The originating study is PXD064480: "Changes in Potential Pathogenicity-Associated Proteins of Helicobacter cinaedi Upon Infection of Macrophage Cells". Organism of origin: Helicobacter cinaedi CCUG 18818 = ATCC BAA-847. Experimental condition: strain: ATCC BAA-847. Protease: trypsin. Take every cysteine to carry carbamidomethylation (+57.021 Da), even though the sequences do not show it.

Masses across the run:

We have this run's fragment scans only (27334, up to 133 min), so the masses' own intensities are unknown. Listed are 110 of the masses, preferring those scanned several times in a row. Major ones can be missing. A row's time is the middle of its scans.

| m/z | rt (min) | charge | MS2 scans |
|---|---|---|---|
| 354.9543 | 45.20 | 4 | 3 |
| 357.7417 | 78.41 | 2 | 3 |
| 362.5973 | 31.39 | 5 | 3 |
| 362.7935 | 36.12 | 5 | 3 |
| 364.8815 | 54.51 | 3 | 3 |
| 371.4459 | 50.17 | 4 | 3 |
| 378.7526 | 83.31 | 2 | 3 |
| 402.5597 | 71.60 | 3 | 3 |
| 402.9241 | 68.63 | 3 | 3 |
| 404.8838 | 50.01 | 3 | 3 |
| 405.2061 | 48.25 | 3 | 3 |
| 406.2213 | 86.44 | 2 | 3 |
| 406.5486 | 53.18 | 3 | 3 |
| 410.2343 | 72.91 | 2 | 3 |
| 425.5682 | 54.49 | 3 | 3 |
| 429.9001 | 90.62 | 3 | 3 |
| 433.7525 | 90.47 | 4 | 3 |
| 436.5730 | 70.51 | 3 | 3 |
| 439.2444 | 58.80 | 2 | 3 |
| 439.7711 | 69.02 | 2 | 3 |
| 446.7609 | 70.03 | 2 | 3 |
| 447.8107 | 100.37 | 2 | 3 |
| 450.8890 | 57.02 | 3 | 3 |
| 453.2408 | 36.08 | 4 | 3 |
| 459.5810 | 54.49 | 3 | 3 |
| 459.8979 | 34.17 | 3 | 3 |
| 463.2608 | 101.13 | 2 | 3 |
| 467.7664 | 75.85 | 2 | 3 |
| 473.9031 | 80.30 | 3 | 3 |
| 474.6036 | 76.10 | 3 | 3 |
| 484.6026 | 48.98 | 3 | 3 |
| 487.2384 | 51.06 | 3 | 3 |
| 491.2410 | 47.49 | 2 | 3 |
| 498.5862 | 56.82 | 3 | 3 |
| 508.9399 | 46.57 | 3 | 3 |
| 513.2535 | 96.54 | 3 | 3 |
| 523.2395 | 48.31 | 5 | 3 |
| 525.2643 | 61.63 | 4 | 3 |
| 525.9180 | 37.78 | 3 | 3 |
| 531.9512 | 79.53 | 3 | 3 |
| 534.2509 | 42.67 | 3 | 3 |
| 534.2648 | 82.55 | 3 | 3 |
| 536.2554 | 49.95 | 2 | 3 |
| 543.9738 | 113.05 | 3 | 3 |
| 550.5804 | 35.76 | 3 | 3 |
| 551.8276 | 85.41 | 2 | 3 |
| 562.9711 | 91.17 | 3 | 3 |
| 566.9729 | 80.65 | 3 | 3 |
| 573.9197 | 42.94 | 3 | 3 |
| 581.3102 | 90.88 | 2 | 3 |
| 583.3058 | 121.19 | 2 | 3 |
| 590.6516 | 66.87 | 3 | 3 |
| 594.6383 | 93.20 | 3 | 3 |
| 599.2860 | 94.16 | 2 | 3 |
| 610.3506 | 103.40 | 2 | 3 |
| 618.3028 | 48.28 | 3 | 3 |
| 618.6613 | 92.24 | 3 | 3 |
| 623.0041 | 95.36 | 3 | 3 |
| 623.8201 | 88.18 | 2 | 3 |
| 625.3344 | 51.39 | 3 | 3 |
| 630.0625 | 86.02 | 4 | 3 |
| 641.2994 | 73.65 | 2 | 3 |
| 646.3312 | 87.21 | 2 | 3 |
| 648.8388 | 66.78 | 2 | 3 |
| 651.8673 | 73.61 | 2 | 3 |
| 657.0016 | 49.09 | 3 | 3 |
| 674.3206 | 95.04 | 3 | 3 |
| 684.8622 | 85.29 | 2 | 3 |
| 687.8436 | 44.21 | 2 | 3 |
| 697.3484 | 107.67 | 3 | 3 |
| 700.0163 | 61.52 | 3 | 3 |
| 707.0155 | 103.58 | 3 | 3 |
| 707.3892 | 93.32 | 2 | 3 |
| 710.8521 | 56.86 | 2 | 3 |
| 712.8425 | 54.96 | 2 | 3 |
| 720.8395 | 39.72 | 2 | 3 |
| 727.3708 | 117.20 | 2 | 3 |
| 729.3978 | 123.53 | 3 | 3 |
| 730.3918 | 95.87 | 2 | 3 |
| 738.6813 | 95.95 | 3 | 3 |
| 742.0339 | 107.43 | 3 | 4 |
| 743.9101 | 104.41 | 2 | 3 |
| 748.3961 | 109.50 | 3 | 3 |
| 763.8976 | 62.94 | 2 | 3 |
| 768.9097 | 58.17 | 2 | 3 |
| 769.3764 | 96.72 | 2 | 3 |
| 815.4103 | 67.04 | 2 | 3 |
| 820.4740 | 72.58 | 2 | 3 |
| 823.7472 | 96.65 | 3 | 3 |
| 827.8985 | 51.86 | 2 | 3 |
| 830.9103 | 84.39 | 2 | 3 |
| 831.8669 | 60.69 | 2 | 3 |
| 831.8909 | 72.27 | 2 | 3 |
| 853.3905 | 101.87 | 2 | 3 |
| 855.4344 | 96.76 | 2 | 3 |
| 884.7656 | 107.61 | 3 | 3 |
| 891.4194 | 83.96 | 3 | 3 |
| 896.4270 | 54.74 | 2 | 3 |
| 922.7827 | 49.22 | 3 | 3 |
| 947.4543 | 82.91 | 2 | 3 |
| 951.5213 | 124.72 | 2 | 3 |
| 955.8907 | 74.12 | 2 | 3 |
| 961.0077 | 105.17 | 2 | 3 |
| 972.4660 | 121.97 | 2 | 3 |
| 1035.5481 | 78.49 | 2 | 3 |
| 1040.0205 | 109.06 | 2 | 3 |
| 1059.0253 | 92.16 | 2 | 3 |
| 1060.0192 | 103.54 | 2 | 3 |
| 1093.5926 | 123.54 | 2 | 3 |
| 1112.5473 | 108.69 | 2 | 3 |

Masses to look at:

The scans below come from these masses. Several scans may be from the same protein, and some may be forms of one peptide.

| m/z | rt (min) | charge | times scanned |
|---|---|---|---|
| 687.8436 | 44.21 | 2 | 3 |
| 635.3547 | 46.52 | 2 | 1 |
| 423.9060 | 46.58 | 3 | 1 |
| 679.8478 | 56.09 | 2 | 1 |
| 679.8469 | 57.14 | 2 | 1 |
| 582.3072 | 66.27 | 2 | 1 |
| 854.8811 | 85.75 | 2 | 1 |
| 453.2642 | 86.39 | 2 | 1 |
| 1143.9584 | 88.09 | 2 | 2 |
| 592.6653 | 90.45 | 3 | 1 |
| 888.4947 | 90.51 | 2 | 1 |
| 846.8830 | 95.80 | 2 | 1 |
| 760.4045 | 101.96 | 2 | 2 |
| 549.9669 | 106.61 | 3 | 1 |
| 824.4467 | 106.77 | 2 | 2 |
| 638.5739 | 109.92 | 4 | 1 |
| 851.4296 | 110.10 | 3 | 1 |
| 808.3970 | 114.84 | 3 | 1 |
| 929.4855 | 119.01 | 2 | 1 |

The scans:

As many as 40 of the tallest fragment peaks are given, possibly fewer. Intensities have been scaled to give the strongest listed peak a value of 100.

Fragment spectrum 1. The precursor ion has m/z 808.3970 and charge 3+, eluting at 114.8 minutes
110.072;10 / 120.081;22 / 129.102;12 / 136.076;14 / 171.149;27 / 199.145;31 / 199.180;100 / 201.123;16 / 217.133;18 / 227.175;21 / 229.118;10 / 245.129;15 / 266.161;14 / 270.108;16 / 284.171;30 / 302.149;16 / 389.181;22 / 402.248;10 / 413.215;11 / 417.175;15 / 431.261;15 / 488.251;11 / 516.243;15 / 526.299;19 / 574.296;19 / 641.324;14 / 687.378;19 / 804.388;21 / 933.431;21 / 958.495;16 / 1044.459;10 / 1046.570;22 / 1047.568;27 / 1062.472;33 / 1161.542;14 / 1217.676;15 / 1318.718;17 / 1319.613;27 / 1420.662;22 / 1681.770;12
Peak identities: 284.171 [y2]; 413.215 [y3]; 526.299 [y4]; 641.324 [y5]; 804.388 [y6]; 933.431 [y7]; 1062.472 [y8]; 1161.542 [y9]; 1319.613 [y11]; 1420.662 [y12]; 1681.770 [y14]; 227.175 [b2]; 129.102 [y1-H2O]; 266.161 [y2-H2O]; 1044.459 [y8-H2O]; 199.180 [a2]; 201.123 [internal TV]; 217.133 [internal PF-CO]; 229.118 [internal ID]; 245.129 [internal PF]; 270.108 [internal DGP]; 302.149 [internal GPF]; 417.175 [internal DGPF]; 110.072 [imm H]; 120.081 [imm F]; 136.076 [imm Y]
Ranked matches:
- IIDGPFVNFTGTVEEYDLEHK: 99%
Source protein: Transcription termination/antitermination protein NusG (nusG, A0AAI8QHF4)

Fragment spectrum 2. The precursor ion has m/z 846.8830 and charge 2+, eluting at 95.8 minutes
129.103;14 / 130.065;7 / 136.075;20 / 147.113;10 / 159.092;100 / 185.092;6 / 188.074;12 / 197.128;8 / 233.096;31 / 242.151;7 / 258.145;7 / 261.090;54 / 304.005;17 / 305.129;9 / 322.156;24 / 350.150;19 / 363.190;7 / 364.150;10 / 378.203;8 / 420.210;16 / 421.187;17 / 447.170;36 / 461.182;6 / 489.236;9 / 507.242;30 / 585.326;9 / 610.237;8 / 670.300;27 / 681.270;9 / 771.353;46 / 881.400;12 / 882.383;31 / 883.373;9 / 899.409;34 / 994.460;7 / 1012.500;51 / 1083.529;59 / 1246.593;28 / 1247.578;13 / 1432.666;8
Peak identities: 147.113 [y1]; 363.190 [y3]; 420.210 [y4]; 507.242 [y5]; 670.300 [y6]; 771.353 [y7]; 899.409 [y8]; 1012.500 [y9]; 1083.529 [y10]; 1246.593 [y11]; 1432.666 [y12]; 261.090 [b2]; 447.170 [b3]; 610.237 [b4]; 681.270 [b5]; 129.103 [y1-H2O]; 258.145 [y2-H2O]; 489.236 [y5-H2O]; 881.400 [y8-H2O]; 882.383 [y8-NH3]; 233.096 [a2]; 242.151 [internal IQ]; 322.156 [internal WY-CO]; 350.150 [internal WY]; 421.187 [internal WYA]; 136.075 [imm Y]; 159.092 [imm W]
Ranked matches:
- MEWYAIQTYSGSEK: 99%
Source protein: Transcription termination/antitermination protein NusG (nusG, A0AAI8QHF4)

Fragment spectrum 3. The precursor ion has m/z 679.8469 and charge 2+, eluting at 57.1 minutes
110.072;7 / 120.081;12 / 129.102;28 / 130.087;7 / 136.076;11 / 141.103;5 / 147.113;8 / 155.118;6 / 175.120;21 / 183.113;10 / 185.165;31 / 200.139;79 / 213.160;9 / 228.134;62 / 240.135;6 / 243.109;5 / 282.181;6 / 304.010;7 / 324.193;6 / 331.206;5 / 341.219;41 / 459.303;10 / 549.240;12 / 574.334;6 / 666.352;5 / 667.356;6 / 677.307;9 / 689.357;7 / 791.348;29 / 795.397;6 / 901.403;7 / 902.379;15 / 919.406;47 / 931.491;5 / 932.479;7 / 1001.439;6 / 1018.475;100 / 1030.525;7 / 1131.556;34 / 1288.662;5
Peak identities: 175.120 [y1]; 549.240 [y4]; 677.307 [y5]; 791.348 [y6]; 919.406 [y7]; 1018.475 [y8]; 1131.556 [y9]; 228.134 [b2]; 341.219 [b3]; 901.403 [y7-H2O]; 902.379 [y7-NH3]; 1001.439 [y8-NH3]; 324.193 [b3-NH3]; 200.139 [a2]; 185.165 [internal IV-CO]; 213.160 [internal IV]; 243.109 [internal QN]
Ranked matches:
- NLIVQNQMQDR: 99%
Source protein: Transcription termination/antitermination protein NusG (nusG, A0AAI8QHF4)

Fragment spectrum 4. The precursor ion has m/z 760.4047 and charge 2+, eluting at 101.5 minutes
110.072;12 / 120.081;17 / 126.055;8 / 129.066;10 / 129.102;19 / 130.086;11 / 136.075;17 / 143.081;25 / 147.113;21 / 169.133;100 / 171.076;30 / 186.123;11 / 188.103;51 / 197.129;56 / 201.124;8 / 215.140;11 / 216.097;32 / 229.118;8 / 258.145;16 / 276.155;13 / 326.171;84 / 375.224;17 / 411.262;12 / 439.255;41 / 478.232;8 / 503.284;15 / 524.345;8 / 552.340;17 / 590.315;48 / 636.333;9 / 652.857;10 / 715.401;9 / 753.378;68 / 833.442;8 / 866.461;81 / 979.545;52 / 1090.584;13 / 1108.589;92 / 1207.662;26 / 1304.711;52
Peak identities: 147.113 [y1]; 276.155 [y2]; 375.224 [y3]; 503.284 [y4]; 590.315 [y5]; 753.378 [y6]; 866.461 [y7]; 979.545 [y8]; 1108.589 [y9]; 1207.662 [y10]; 1304.711 [y11]; 652.857 [y11(2+)]; 216.097 [b2]; 129.102 [y1-H2O]; 130.086 [y1-NH3]; 258.145 [y2-H2O]; 1090.584 [y9-H2O]; 636.333 [b6-H2O]; 188.103 [a2]; 169.133 [internal PV-CO]; 197.129 [internal PV]; 201.124 [internal VE-CO]; 229.118 [internal VE]; 326.171 [internal PVE]; 439.255 [internal PVEI]; 478.232 [internal YSQV]; 552.340 [internal PVEIL]; 715.401 [internal PVEILY]; 136.075 [imm Y]
Ranked matches:
- NTPVEILYSQVEK: 99%
Source protein: Transcription termination/antitermination protein NusG (nusG, A0AAI8QHF4)

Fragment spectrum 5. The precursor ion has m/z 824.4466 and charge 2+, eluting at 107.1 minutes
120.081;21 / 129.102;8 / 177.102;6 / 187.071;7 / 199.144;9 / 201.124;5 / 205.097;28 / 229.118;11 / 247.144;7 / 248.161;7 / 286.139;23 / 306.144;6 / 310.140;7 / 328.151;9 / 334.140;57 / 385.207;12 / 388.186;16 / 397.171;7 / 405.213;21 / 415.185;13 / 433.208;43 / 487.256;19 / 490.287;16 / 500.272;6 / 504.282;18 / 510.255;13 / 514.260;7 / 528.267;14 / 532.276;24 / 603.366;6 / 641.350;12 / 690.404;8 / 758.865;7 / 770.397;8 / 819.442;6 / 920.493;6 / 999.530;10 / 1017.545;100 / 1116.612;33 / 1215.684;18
Peak identities: 248.161 [y2]; 490.287 [y4]; 603.366 [y5]; 690.404 [y6]; 819.442 [y7]; 920.493 [y8]; 1017.545 [y9]; 1116.612 [y10]; 1215.684 [y11]; 205.097 [b2]; 334.140 [b3]; 433.208 [b4]; 532.276 [b5]; 129.102 [y1-H2O]; 999.530 [y9-H2O]; 500.272 [y9-H2O(2+)]; 514.260 [b5-H2O]; 177.102 [a2]; 306.144 [a3]; 405.213 [a4]; 504.282 [a5]; 187.071 [internal GE]; 199.144 [internal VV]; 201.124 [internal SI]; 229.118 [internal EV]; 286.139 [internal GEV]; 310.140 [internal PTE-H2O]; 328.151 [internal PTE]; 385.207 [internal GEVV]; 415.185 [internal PTES]; 528.267 [internal PTESI]; 641.350 [internal PTESII]; 120.081 [imm F]
Ranked matches:
- FGEVVVPTESIIETK: 99%
Source protein: Transcription termination/antitermination protein NusG (nusG, A0AAI8QHF4)

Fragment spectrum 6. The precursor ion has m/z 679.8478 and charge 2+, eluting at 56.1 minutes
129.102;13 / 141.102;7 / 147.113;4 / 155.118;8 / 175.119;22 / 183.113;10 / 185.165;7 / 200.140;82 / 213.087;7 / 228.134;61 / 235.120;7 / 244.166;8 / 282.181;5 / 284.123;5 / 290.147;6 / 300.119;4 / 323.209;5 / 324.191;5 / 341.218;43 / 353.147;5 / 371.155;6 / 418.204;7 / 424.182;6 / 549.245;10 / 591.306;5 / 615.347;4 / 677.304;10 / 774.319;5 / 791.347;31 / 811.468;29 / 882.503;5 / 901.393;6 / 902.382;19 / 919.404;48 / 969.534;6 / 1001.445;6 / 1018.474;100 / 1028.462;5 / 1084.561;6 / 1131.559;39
The same precursor as scan 3. Recurring here: scan 3's b3, y1, y4, y5, y6, y7, y8 and y9.
Peak identities: 175.119 [y1]; 290.147 [y2]; 418.204 [y3]; 549.245 [y4]; 677.304 [y5]; 791.347 [y6]; 919.404 [y7]; 1018.474 [y8]; 1131.559 [y9]; 228.134 [b2]; 341.218 [b3]; 774.319 [y6-NH3]; 901.393 [y7-H2O]; 902.382 [y7-NH3]; 1001.445 [y8-NH3]; 323.209 [b3-H2O]; 324.191 [b3-NH3]; 200.140 [a2]
Ranked matches:
- NLIVQNQMQDR: 99%
Source protein: Transcription termination/antitermination protein NusG (nusG, A0AAI8QHF4)

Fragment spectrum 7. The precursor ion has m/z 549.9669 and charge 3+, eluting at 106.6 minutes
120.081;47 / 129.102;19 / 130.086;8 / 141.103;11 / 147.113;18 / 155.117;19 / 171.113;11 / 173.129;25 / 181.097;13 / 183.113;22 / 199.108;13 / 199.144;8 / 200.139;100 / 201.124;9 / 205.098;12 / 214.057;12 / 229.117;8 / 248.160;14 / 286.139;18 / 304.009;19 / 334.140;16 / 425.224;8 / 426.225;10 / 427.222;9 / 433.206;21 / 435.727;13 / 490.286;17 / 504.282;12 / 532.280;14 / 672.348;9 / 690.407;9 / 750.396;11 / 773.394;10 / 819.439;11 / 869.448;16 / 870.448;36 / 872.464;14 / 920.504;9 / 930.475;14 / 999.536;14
The same neutral mass as scan 5, in a different charge state and at about the same time. Recurring here: scan 5's b3, b4, b5, y2, y4, y6, y7 and y8.
Peak identities: 147.113 [y1]; 248.160 [y2]; 490.286 [y4]; 690.407 [y6]; 819.439 [y7]; 920.504 [y8]; 205.098 [b2]; 334.140 [b3]; 433.206 [b4]; 532.280 [b5]; 129.102 [y1-H2O]; 130.086 [y1-NH3]; 999.536 [y9-H2O]; 504.282 [a5]; 286.139 [internal GEV]; 427.222 [internal VPTE]; 120.081 [imm F]
Ranked matches:
- FGEVVVPTESIIETK: 99%
Source protein: Transcription termination/antitermination protein NusG (nusG, A0AAI8QHF4)

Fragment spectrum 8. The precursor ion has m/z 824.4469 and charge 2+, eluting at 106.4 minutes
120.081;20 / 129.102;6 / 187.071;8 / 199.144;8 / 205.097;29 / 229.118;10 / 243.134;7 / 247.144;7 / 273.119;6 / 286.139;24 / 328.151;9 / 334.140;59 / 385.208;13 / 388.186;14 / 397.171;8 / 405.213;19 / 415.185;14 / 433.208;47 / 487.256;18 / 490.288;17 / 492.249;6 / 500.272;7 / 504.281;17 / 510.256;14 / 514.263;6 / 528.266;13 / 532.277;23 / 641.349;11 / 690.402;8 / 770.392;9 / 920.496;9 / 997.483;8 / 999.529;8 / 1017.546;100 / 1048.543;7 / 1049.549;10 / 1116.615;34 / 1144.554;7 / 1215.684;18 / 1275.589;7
The same neutral mass as scan 7, at another charge and at about the same time. The peaks in common include scan 7's b2, b3, b4, b5, y4, y6 and y8.
Peak identities: 490.288 [y4]; 690.402 [y6]; 920.496 [y8]; 1017.546 [y9]; 1116.615 [y10]; 1215.684 [y11]; 205.097 [b2]; 334.140 [b3]; 433.208 [b4]; 532.277 [b5]; 129.102 [y1-H2O]; 999.529 [y9-H2O]; 500.272 [y9-H2O(2+)]; 514.263 [b5-H2O]; 405.213 [a4]; 504.281 [a5]; 187.071 [internal GE]; 199.144 [internal VV]; 229.118 [internal EV]; 243.134 [internal IE]; 286.139 [internal GEV]; 328.151 [internal PTE]; 385.208 [internal GEVV]; 415.185 [internal PTES]; 528.266 [internal PTESI]; 641.349 [internal PTESII]; 120.081 [imm F]
Ranked matches:
- FGEVVVPTESIIETK: 99%
Source protein: Transcription termination/antitermination protein NusG (nusG, A0AAI8QHF4)
Another precursor seems to contribute: GSAGVMFSIDTETGFK (2+), giving 273.119 [b4]; 997.483 [y9]; 1144.554 [y10]; 1275.589 [y11]

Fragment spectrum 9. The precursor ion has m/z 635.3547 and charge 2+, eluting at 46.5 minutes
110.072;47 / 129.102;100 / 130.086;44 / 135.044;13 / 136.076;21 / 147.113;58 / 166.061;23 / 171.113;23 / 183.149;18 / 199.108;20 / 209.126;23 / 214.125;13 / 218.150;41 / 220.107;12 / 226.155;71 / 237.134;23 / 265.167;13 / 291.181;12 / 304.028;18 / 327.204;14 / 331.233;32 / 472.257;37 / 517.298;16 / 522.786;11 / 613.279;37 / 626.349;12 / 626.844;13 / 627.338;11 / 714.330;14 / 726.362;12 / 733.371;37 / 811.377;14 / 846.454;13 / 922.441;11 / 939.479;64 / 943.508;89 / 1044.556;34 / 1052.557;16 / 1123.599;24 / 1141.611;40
Peak identities: 147.113 [y1]; 218.150 [y2]; 331.233 [y3]; 517.298 [y5]; 733.371 [y7]; 846.454 [y8]; 943.508 [y9]; 472.257 [y9(2+)]; 1044.556 [y10]; 522.786 [y10(2+)]; 1141.611 [y11]; 226.155 [b2]; 327.204 [b3]; 939.479 [b9]; 1052.557 [b10]; 1123.599 [b11]; 129.102 [y1-H2O]; 130.086 [y1-NH3]; 209.126 [b2-NH3]; 626.349 [parent-H2O(2+)]; 626.844 [parent-NH3(2+)]; 171.113 [internal PT-CO]; 199.108 [internal PT]; 613.279 [internal PLSEAD]
Ranked matches:
- KPTPLSEADIAK: 99%
Source protein: Transcription termination/antitermination protein NusG (nusG, A0AAI8QHF4)

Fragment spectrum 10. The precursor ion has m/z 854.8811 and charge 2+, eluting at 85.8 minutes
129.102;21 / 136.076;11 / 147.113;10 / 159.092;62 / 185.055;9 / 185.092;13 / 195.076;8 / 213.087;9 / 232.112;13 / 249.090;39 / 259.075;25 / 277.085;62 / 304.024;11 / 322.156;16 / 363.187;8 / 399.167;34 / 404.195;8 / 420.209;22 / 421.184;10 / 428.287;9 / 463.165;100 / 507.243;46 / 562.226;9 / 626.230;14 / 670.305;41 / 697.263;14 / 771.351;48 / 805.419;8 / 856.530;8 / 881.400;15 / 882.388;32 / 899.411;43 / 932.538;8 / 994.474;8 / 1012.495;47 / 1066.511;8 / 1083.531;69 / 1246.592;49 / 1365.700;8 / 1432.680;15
Against scan 2, this peptide measures about 16.00 Da heavier. Recurring here: that scan's y5, y6, y7, y8, y9, y10, y11 and y12. Shifted by that mass: that scan's b2 to 277.085, b3 to 463.165, b4 to 626.230, b5 to 697.263.
Peak identities: 147.113 [y1]; 363.187 [y3]; 420.209 [y4]; 507.243 [y5]; 670.305 [y6]; 771.351 [y7]; 899.411 [y8]; 1012.495 [y9]; 1083.531 [y10]; 1246.592 [y11]; 1432.680 [y12]; 277.085 [b2]; 463.165 [b3]; 626.230 [b4]; 697.263 [b5]; 129.102 [y1-H2O]; 881.400 [y8-H2O]; 882.388 [y8-NH3]; 1066.511 [y10-NH3]; 213.087 [b2-CH4SO]; 259.075 [b2-H2O]; 399.167 [b3-CH4SO]; 562.226 [b4-CH4SO]; 249.090 [a2]; 421.184 [internal WYA]; 136.076 [imm Y]; 159.092 [imm W]
Ranked matches:
- M[Oxidation]EWYAIQTYSGSEK: 99%
Source protein: Transcription termination/antitermination protein NusG (nusG, A0AAI8QHF4)

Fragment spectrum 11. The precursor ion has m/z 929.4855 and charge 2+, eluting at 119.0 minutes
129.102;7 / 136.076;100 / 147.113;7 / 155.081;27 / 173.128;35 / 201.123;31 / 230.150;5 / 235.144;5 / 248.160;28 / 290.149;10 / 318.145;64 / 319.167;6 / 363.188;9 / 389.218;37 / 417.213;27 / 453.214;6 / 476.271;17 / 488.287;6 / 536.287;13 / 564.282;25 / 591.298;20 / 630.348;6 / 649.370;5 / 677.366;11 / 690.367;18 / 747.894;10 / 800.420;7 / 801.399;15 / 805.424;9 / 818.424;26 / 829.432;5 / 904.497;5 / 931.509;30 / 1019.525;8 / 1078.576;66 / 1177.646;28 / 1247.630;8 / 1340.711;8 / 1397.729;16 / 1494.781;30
Peak identities: 147.113 [y1]; 248.160 [y2]; 363.188 [y3]; 476.271 [y4]; 591.298 [y5]; 690.367 [y6]; 818.424 [y7]; 931.509 [y8]; 1078.576 [y9]; 1177.646 [y10]; 1340.711 [y11]; 1397.729 [y12]; 1494.781 [y13]; 747.894 [y13(2+)]; 829.432 [y14(2+)]; 201.123 [b2]; 129.102 [y1-H2O]; 230.150 [y2-H2O]; 800.420 [y7-H2O]; 801.399 [y7-NH3]; 173.128 [a2]; 155.081 [internal PG]; 318.145 [internal YPG]; 389.218 [internal FIQ]; 417.213 [internal PGYV]; 488.287 [internal VFIQ]; 564.282 [internal PGYVF]; 677.366 [internal PGYVFI]; 136.076 [imm Y]
Ranked matches:
- SLYPGYVFIQVDLDTK: 99%
Source protein: Transcription termination/antitermination protein NusG (nusG, A0AAI8QHF4)

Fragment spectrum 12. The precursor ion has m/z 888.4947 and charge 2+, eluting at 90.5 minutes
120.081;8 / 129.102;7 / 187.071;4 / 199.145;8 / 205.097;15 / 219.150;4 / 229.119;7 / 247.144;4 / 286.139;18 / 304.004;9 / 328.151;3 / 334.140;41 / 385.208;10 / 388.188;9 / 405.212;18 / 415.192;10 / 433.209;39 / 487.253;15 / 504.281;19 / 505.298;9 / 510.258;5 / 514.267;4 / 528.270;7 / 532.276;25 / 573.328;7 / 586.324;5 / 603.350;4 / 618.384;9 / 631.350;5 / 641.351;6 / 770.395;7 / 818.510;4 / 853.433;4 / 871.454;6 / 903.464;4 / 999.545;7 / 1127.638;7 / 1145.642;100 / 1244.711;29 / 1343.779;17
Compared with scan 8, this peptide measures about 128.10 Da heavier. Shared peaks include that scan's b2, b3, b4 and b5. Shifted by that mass: that scan's y4 to 618.384 (y5 here), y9 to 1145.642 (y10 here), y10 to 1244.711 (y11 here), y11 to 1343.779 (y12 here).
Peak identities: 505.298 [y4]; 618.384 [y5]; 1145.642 [y10]; 573.328 [y10(2+)]; 1244.711 [y11]; 1343.779 [y12]; 205.097 [b2]; 334.140 [b3]; 433.209 [b4]; 532.276 [b5]; 631.350 [b6]; 129.102 [y1-H2O]; 1127.638 [y10-H2O]; 514.267 [b5-H2O]; 405.212 [a4]; 504.281 [a5]; 603.350 [a6]; 187.071 [internal GE]; 199.145 [internal VV]; 229.119 [internal EV]; 286.139 [internal GEV]; 328.151 [internal PTE]; 385.208 [internal GEVV]; 528.270 [internal PTESI]; 641.351 [internal PTESII]; 120.081 [imm F]
Ranked matches:
- FGEVVVPTESIIETKK: 99%
Source protein: Transcription termination/antitermination protein NusG (nusG, A0AAI8QHF4)

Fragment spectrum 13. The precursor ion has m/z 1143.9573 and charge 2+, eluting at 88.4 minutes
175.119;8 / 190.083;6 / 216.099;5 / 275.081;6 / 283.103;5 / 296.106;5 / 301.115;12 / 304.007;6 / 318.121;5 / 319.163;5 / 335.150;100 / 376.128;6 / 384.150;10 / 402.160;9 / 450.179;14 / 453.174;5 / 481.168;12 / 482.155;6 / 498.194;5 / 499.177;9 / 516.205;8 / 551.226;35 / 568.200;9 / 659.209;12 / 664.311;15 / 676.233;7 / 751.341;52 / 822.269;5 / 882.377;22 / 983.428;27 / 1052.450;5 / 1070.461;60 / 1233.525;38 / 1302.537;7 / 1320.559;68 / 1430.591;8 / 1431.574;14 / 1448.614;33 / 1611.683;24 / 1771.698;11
Peak identities: -
Ranked matches: unassigned

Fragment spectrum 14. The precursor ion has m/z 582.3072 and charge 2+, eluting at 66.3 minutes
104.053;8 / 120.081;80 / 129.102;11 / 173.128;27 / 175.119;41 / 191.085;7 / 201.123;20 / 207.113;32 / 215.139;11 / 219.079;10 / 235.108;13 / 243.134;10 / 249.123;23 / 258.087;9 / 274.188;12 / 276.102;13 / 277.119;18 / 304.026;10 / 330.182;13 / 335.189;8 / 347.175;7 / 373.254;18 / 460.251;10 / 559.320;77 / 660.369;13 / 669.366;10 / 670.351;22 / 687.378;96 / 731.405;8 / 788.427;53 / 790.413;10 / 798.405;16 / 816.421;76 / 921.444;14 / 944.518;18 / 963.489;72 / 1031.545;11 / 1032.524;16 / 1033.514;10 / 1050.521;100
Peak identities: 175.119 [y1]; 274.188 [y2]; 373.254 [y3]; 559.320 [y5]; 687.378 [y6]; 816.421 [y7]; 963.489 [y8]; 1050.521 [y9]; 201.123 [b2]; 669.366 [y6-H2O]; 670.351 [y6-NH3]; 335.189 [y6-H2O(2+)]; 798.405 [y7-H2O]; 330.182 [b3-H2O]; 173.128 [a2]; 207.113 [internal SF-CO]; 235.108 [internal SF]; 249.123 [internal FE-CO]; 277.119 [internal FE]; 120.081 [imm F]
Ranked matches:
- ISFEQGEVVR: 99%
Source protein: Transcription termination/antitermination protein NusG (nusG, A0AAI8QHF4)

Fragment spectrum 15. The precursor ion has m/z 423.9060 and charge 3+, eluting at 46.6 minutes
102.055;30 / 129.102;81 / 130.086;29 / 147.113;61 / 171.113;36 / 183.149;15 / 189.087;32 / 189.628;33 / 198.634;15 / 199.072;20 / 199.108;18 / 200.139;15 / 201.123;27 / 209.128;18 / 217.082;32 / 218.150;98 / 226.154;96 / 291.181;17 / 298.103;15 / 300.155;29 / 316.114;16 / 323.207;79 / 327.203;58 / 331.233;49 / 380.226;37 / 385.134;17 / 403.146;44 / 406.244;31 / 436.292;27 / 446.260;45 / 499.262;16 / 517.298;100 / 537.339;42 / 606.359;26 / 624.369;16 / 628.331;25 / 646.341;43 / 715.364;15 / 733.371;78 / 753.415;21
The same neutral mass as scan 9, at another charge and at about the same time. Recurring here: scan 9's b2, b3, y1, y2, y3, y5 and y7.
Peak identities: 147.113 [y1]; 218.150 [y2]; 331.233 [y3]; 446.260 [y4]; 517.298 [y5]; 646.341 [y6]; 733.371 [y7]; 226.154 [b2]; 327.203 [b3]; 537.339 [b5]; 624.369 [b6]; 753.415 [b7]; 129.102 [y1-H2O]; 130.086 [y1-NH3]; 200.139 [y2-H2O]; 201.123 [y2-NH3]; 628.331 [y6-H2O]; 715.364 [y7-H2O]; 209.128 [b2-NH3]; 406.244 [b4-H2O]; 606.359 [b6-H2O]; 171.113 [internal PT-CO]; 189.087 [internal SE-CO]; 199.072 [internal SE-H2O]; 199.108 [internal PT]; 217.082 [internal SE]; 298.103 [internal EAD-H2O]; 300.155 [internal ADI]; 316.114 [internal EAD]; 403.146 [internal SEAD]; 102.055 [imm E]
Ranked matches:
- KPTPLSEADIAK: 99%
Source protein: Transcription termination/antitermination protein NusG (nusG, A0AAI8QHF4)

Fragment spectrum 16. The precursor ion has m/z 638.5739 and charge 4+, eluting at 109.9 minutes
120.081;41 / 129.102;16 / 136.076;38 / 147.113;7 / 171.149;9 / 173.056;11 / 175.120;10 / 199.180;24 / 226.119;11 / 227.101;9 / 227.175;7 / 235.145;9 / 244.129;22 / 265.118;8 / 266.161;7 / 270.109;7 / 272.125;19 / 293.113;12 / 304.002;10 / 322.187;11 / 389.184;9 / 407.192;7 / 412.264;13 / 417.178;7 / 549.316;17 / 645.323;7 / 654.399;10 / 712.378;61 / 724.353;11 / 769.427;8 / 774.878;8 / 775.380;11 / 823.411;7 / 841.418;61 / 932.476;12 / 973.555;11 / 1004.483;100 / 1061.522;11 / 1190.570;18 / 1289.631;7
Against scan 1, this peptide measures about 128.10 Da heavier. The peaks in common include that scan's b2. Moved by the same mass: that scan's y2 to 412.264 (y3 here), y4 to 654.399 (y5 here), y5 to 769.427 (y6 here), y6 to 932.476 (y7 here), y7 to 1061.522 (y8 here).
Peak identities: 147.113 [y1]; 412.264 [y3]; 654.399 [y5]; 769.427 [y6]; 932.476 [y7]; 1061.522 [y8]; 1190.570 [y9]; 1289.631 [y10]; 645.323 [y10(2+)]; 724.353 [y12(2+)]; 774.878 [y13(2+)]; 227.175 [b2]; 129.102 [y1-H2O]; 199.180 [a2]; 270.109 [internal DGP]; 407.192 [internal FTGT]; 417.178 [internal DGPF]; 120.081 [imm F]; 136.076 [imm Y]; 775.380 [y13(2+) iso1]
Ranked matches:
- IIDGPFVNFTGTVEEYDLEHKK: 99%
Source protein: Transcription termination/antitermination protein NusG (nusG, A0AAI8QHF4)

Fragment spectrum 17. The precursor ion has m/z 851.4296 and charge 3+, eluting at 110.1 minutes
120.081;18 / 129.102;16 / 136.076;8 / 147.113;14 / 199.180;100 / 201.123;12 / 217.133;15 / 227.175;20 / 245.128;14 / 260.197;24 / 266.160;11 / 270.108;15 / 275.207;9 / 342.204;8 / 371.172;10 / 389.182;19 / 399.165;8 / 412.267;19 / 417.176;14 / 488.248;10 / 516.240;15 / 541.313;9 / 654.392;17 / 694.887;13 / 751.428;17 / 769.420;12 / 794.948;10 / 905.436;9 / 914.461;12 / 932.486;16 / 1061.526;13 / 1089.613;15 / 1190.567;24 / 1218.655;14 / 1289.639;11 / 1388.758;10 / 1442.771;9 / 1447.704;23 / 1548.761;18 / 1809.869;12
Peak identities: 147.113 [y1]; 275.207 [y2]; 412.267 [y3]; 541.313 [y4]; 654.392 [y5]; 769.420 [y6]; 932.486 [y7]; 1061.526 [y8]; 1190.567 [y9]; 1289.639 [y10]; 1447.704 [y12]; 1548.761 [y13]; 1809.869 [y15]; 905.436 [y15(2+)]; 227.175 [b2]; 342.204 [b3]; 129.102 [y1-H2O]; 199.180 [a2]; 201.123 [internal TV]; 217.133 [internal PF-CO]; 245.128 [internal PF]; 266.160 [internal HK]; 270.108 [internal DGP]; 417.176 [internal DGPF]; 120.081 [imm F]; 136.076 [imm Y]
Ranked matches:
- IIDGPFVNFTGTVEEYDLEHKK with an M+1 precursor: 99%
Source protein: Transcription termination/antitermination protein NusG (nusG, A0AAI8QHF4)

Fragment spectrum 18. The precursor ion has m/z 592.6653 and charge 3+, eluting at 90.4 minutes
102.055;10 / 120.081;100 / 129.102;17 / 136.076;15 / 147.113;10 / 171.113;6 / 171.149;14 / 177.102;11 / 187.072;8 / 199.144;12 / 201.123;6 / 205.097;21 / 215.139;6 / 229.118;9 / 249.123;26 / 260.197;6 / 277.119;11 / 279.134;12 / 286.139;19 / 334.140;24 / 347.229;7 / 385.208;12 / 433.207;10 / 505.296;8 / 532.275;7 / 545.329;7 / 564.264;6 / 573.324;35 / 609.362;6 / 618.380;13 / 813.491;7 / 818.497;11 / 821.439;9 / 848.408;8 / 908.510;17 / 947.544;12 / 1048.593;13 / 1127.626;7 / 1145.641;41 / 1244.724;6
The same neutral mass as scan 12, at another charge and at about the same time. The peaks in common include that scan's b3, b4, b5, y4, y5, y10, y10(2+) and y11.
Peak identities: 147.113 [y1]; 505.296 [y4]; 618.380 [y5]; 818.497 [y7]; 947.544 [y8]; 1048.593 [y9]; 1145.641 [y10]; 573.324 [y10(2+)]; 1244.724 [y11]; 205.097 [b2]; 334.140 [b3]; 433.207 [b4]; 532.275 [b5]; 129.102 [y1-H2O]; 1127.626 [y10-H2O]; 177.102 [a2]; 171.149 [internal VV-CO]; 187.072 [internal GE]; 199.144 [internal VV]; 201.123 [internal SI]; 229.118 [internal EV]; 286.139 [internal GEV]; 385.208 [internal GEVV]; 102.055 [imm E]; 120.081 [imm F]
Ranked matches:
- FGEVVVPTESIIETKK: 99%
Source protein: Transcription termination/antitermination protein NusG (nusG, A0AAI8QHF4)

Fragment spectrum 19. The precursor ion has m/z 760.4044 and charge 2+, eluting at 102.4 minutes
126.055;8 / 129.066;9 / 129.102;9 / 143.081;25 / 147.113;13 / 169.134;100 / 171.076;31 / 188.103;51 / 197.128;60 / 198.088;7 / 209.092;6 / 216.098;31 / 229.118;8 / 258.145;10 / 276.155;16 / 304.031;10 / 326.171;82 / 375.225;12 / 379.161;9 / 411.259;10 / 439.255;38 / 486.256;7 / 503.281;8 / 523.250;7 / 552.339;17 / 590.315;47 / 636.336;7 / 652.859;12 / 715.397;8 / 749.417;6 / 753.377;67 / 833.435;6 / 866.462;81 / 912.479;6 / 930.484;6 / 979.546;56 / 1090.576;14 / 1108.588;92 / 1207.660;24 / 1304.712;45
Same precursor as scan 4. Shared peaks include that scan's y5, y6, y7, y8, y9, y10, y11 and y11(2+).
Peak identities: 147.113 [y1]; 276.155 [y2]; 375.225 [y3]; 503.281 [y4]; 590.315 [y5]; 753.377 [y6]; 866.462 [y7]; 979.546 [y8]; 1108.588 [y9]; 1207.660 [y10]; 1304.712 [y11]; 652.859 [y11(2+)]; 216.098 [b2]; 129.102 [y1-H2O]; 258.145 [y2-H2O]; 486.256 [y4-NH3]; 1090.576 [y9-H2O]; 198.088 [b2-H2O]; 523.250 [b5-H2O]; 636.336 [b6-H2O]; 749.417 [b7-H2O]; 912.479 [b8-H2O]; 188.103 [a2]; 169.134 [internal PV-CO]; 197.128 [internal PV]; 229.118 [internal VE]; 326.171 [internal PVE]; 379.161 [internal YSQ]; 439.255 [internal PVEI]; 552.339 [internal PVEIL]
Ranked matches:
- NTPVEILYSQVEK: 99%
Source protein: Transcription termination/antitermination protein NusG (nusG, A0AAI8QHF4)

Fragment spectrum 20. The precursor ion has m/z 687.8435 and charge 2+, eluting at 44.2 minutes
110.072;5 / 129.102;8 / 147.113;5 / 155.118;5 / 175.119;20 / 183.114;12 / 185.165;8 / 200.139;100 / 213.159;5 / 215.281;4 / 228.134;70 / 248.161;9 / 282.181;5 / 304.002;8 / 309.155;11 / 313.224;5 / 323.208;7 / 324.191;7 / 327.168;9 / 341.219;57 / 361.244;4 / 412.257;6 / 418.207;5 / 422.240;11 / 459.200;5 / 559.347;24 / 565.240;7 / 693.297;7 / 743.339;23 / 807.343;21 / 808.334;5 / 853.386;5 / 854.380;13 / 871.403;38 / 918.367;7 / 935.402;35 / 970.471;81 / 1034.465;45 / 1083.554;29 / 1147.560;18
Relative to scan 6, the neutral mass is about 15.99 Da heavier. Recurring here: scan 6's b2, b3, y1 and y3. Moved by the same mass: that scan's y4 to 565.240, y5 to 693.297, y6 to 807.343, y7 to 935.402, y8 to 1034.465.
Peak identities: 175.119 [y1]; 418.207 [y3]; 565.240 [y4]; 693.297 [y5]; 807.343 [y6]; 935.402 [y7]; 1034.465 [y8]; 1147.560 [y9]; 228.134 [b2]; 341.219 [b3]; 743.339 [y6-CH4SO]; 871.403 [y7-CH4SO]; 918.367 [y7-NH3]; 459.200 [y7-H2O(2+)]; 970.471 [y8-CH4SO]; 1083.554 [y9-CH4SO]; 323.208 [b3-H2O]; 324.191 [b3-NH3]; 200.139 [a2]; 313.224 [a3]; 185.165 [internal IV-CO]; 213.159 [internal IV]
Ranked matches:
- NLIVQNQM[Oxidation]QDR: 99%
Source protein: Transcription termination/antitermination protein NusG (nusG, A0AAI8QHF4)

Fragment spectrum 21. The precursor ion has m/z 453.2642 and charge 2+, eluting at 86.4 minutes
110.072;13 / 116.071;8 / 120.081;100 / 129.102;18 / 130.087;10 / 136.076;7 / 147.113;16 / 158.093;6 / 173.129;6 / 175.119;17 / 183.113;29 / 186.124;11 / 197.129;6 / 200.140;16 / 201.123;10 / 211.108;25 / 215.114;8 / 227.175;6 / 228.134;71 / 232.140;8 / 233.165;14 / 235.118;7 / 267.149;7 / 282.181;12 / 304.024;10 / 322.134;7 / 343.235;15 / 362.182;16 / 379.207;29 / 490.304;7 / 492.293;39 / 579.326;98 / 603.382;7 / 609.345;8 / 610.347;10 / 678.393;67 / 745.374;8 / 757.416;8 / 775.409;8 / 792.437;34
Peak identities: 175.119 [y1]; 232.140 [y2]; 379.207 [y3]; 492.293 [y4]; 579.326 [y5]; 678.393 [y6]; 792.437 [y7]; 228.134 [b2]; 158.093 [y1-NH3]; 215.114 [y2-NH3]; 362.182 [y3-NH3]; 775.409 [y7-NH3]; 211.108 [b2-NH3]; 200.140 [a2]; 173.129 [internal SI-CO]; 183.113 [internal SI-H2O]; 201.123 [internal SI]; 120.081 [imm F]
Ranked matches:
- LNVSIFGR: 99%
Source protein: Transcription termination/antitermination protein NusG (nusG, A0AAI8QHF4)

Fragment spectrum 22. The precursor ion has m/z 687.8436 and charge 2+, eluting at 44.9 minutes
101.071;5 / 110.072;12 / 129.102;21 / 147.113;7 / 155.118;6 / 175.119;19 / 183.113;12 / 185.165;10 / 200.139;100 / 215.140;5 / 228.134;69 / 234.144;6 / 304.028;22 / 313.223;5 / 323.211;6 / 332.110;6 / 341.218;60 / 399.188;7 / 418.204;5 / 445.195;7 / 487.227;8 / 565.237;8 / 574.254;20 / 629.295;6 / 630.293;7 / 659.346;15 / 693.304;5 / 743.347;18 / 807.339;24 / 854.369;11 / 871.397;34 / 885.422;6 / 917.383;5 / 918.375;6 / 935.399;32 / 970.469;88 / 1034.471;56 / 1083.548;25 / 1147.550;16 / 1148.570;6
Same precursor as scan 20. The peaks in common include that scan's y1, y3, y4, y5, y6, y7, y8 and y9.
Peak identities: 175.119 [y1]; 418.204 [y3]; 565.237 [y4]; 693.304 [y5]; 807.339 [y6]; 935.399 [y7]; 1034.471 [y8]; 1147.550 [y9]; 228.134 [b2]; 341.218 [b3]; 743.347 [y6-CH4SO]; 871.397 [y7-CH4SO]; 917.383 [y7-H2O]; 918.375 [y7-NH3]; 970.469 [y8-CH4SO]; 1083.548 [y9-CH4SO]; 323.211 [b3-H2O]; 200.139 [a2]; 313.223 [a3]; 101.071 [imm Q]
Ranked matches:
- NLIVQNQM[Oxidation]QDR: 99%
Source protein: Transcription termination/antitermination protein NusG (nusG, A0AAI8QHF4)

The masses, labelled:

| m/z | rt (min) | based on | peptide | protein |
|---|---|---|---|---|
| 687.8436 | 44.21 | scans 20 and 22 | NLIVQNQM[Oxidation]QDR | nusG |
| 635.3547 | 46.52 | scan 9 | KPTPLSEADIAK | nusG |
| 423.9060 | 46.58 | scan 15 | KPTPLSEADIAK | nusG |
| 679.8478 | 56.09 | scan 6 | NLIVQNQMQDR | nusG |
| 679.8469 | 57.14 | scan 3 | NLIVQNQMQDR | nusG |
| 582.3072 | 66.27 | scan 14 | ISFEQGEVVR | nusG |
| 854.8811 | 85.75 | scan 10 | M[Oxidation]EWYAIQTYSGSEK | nusG |
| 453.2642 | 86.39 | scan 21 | LNVSIFGR | nusG |
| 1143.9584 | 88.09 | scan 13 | unknown | - |
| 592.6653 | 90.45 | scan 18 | FGEVVVPTESIIETKK | nusG |
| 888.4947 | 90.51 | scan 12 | FGEVVVPTESIIETKK | nusG |
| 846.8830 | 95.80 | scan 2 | MEWYAIQTYSGSEK | nusG |
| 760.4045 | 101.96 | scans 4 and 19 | NTPVEILYSQVEK | nusG |
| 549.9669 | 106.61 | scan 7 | FGEVVVPTESIIETK | nusG |
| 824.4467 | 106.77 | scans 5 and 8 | FGEVVVPTESIIETK | nusG |
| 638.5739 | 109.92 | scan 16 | IIDGPFVNFTGTVEEYDLEHKK | nusG |
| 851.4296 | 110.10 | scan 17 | IIDGPFVNFTGTVEEYDLEHKK with an M+1 precursor | nusG |
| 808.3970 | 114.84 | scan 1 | IIDGPFVNFTGTVEEYDLEHK | nusG |
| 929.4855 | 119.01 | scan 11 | SLYPGYVFIQVDLDTK | nusG |

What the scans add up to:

- Scans 1, 2, 3, 4, 5, 6, 7, 8, 9, 10, 11, 12, 14, 15, 16, 17, 18, 19, 20, 21 and 22: 11 peptides of Transcription termination/antitermination protein NusG (nusG, A0AAI8QHF4). These scans cover residues 1-14, 22-48, 54-69, 89-100, 115-146 and 149-169 of its 171 residues.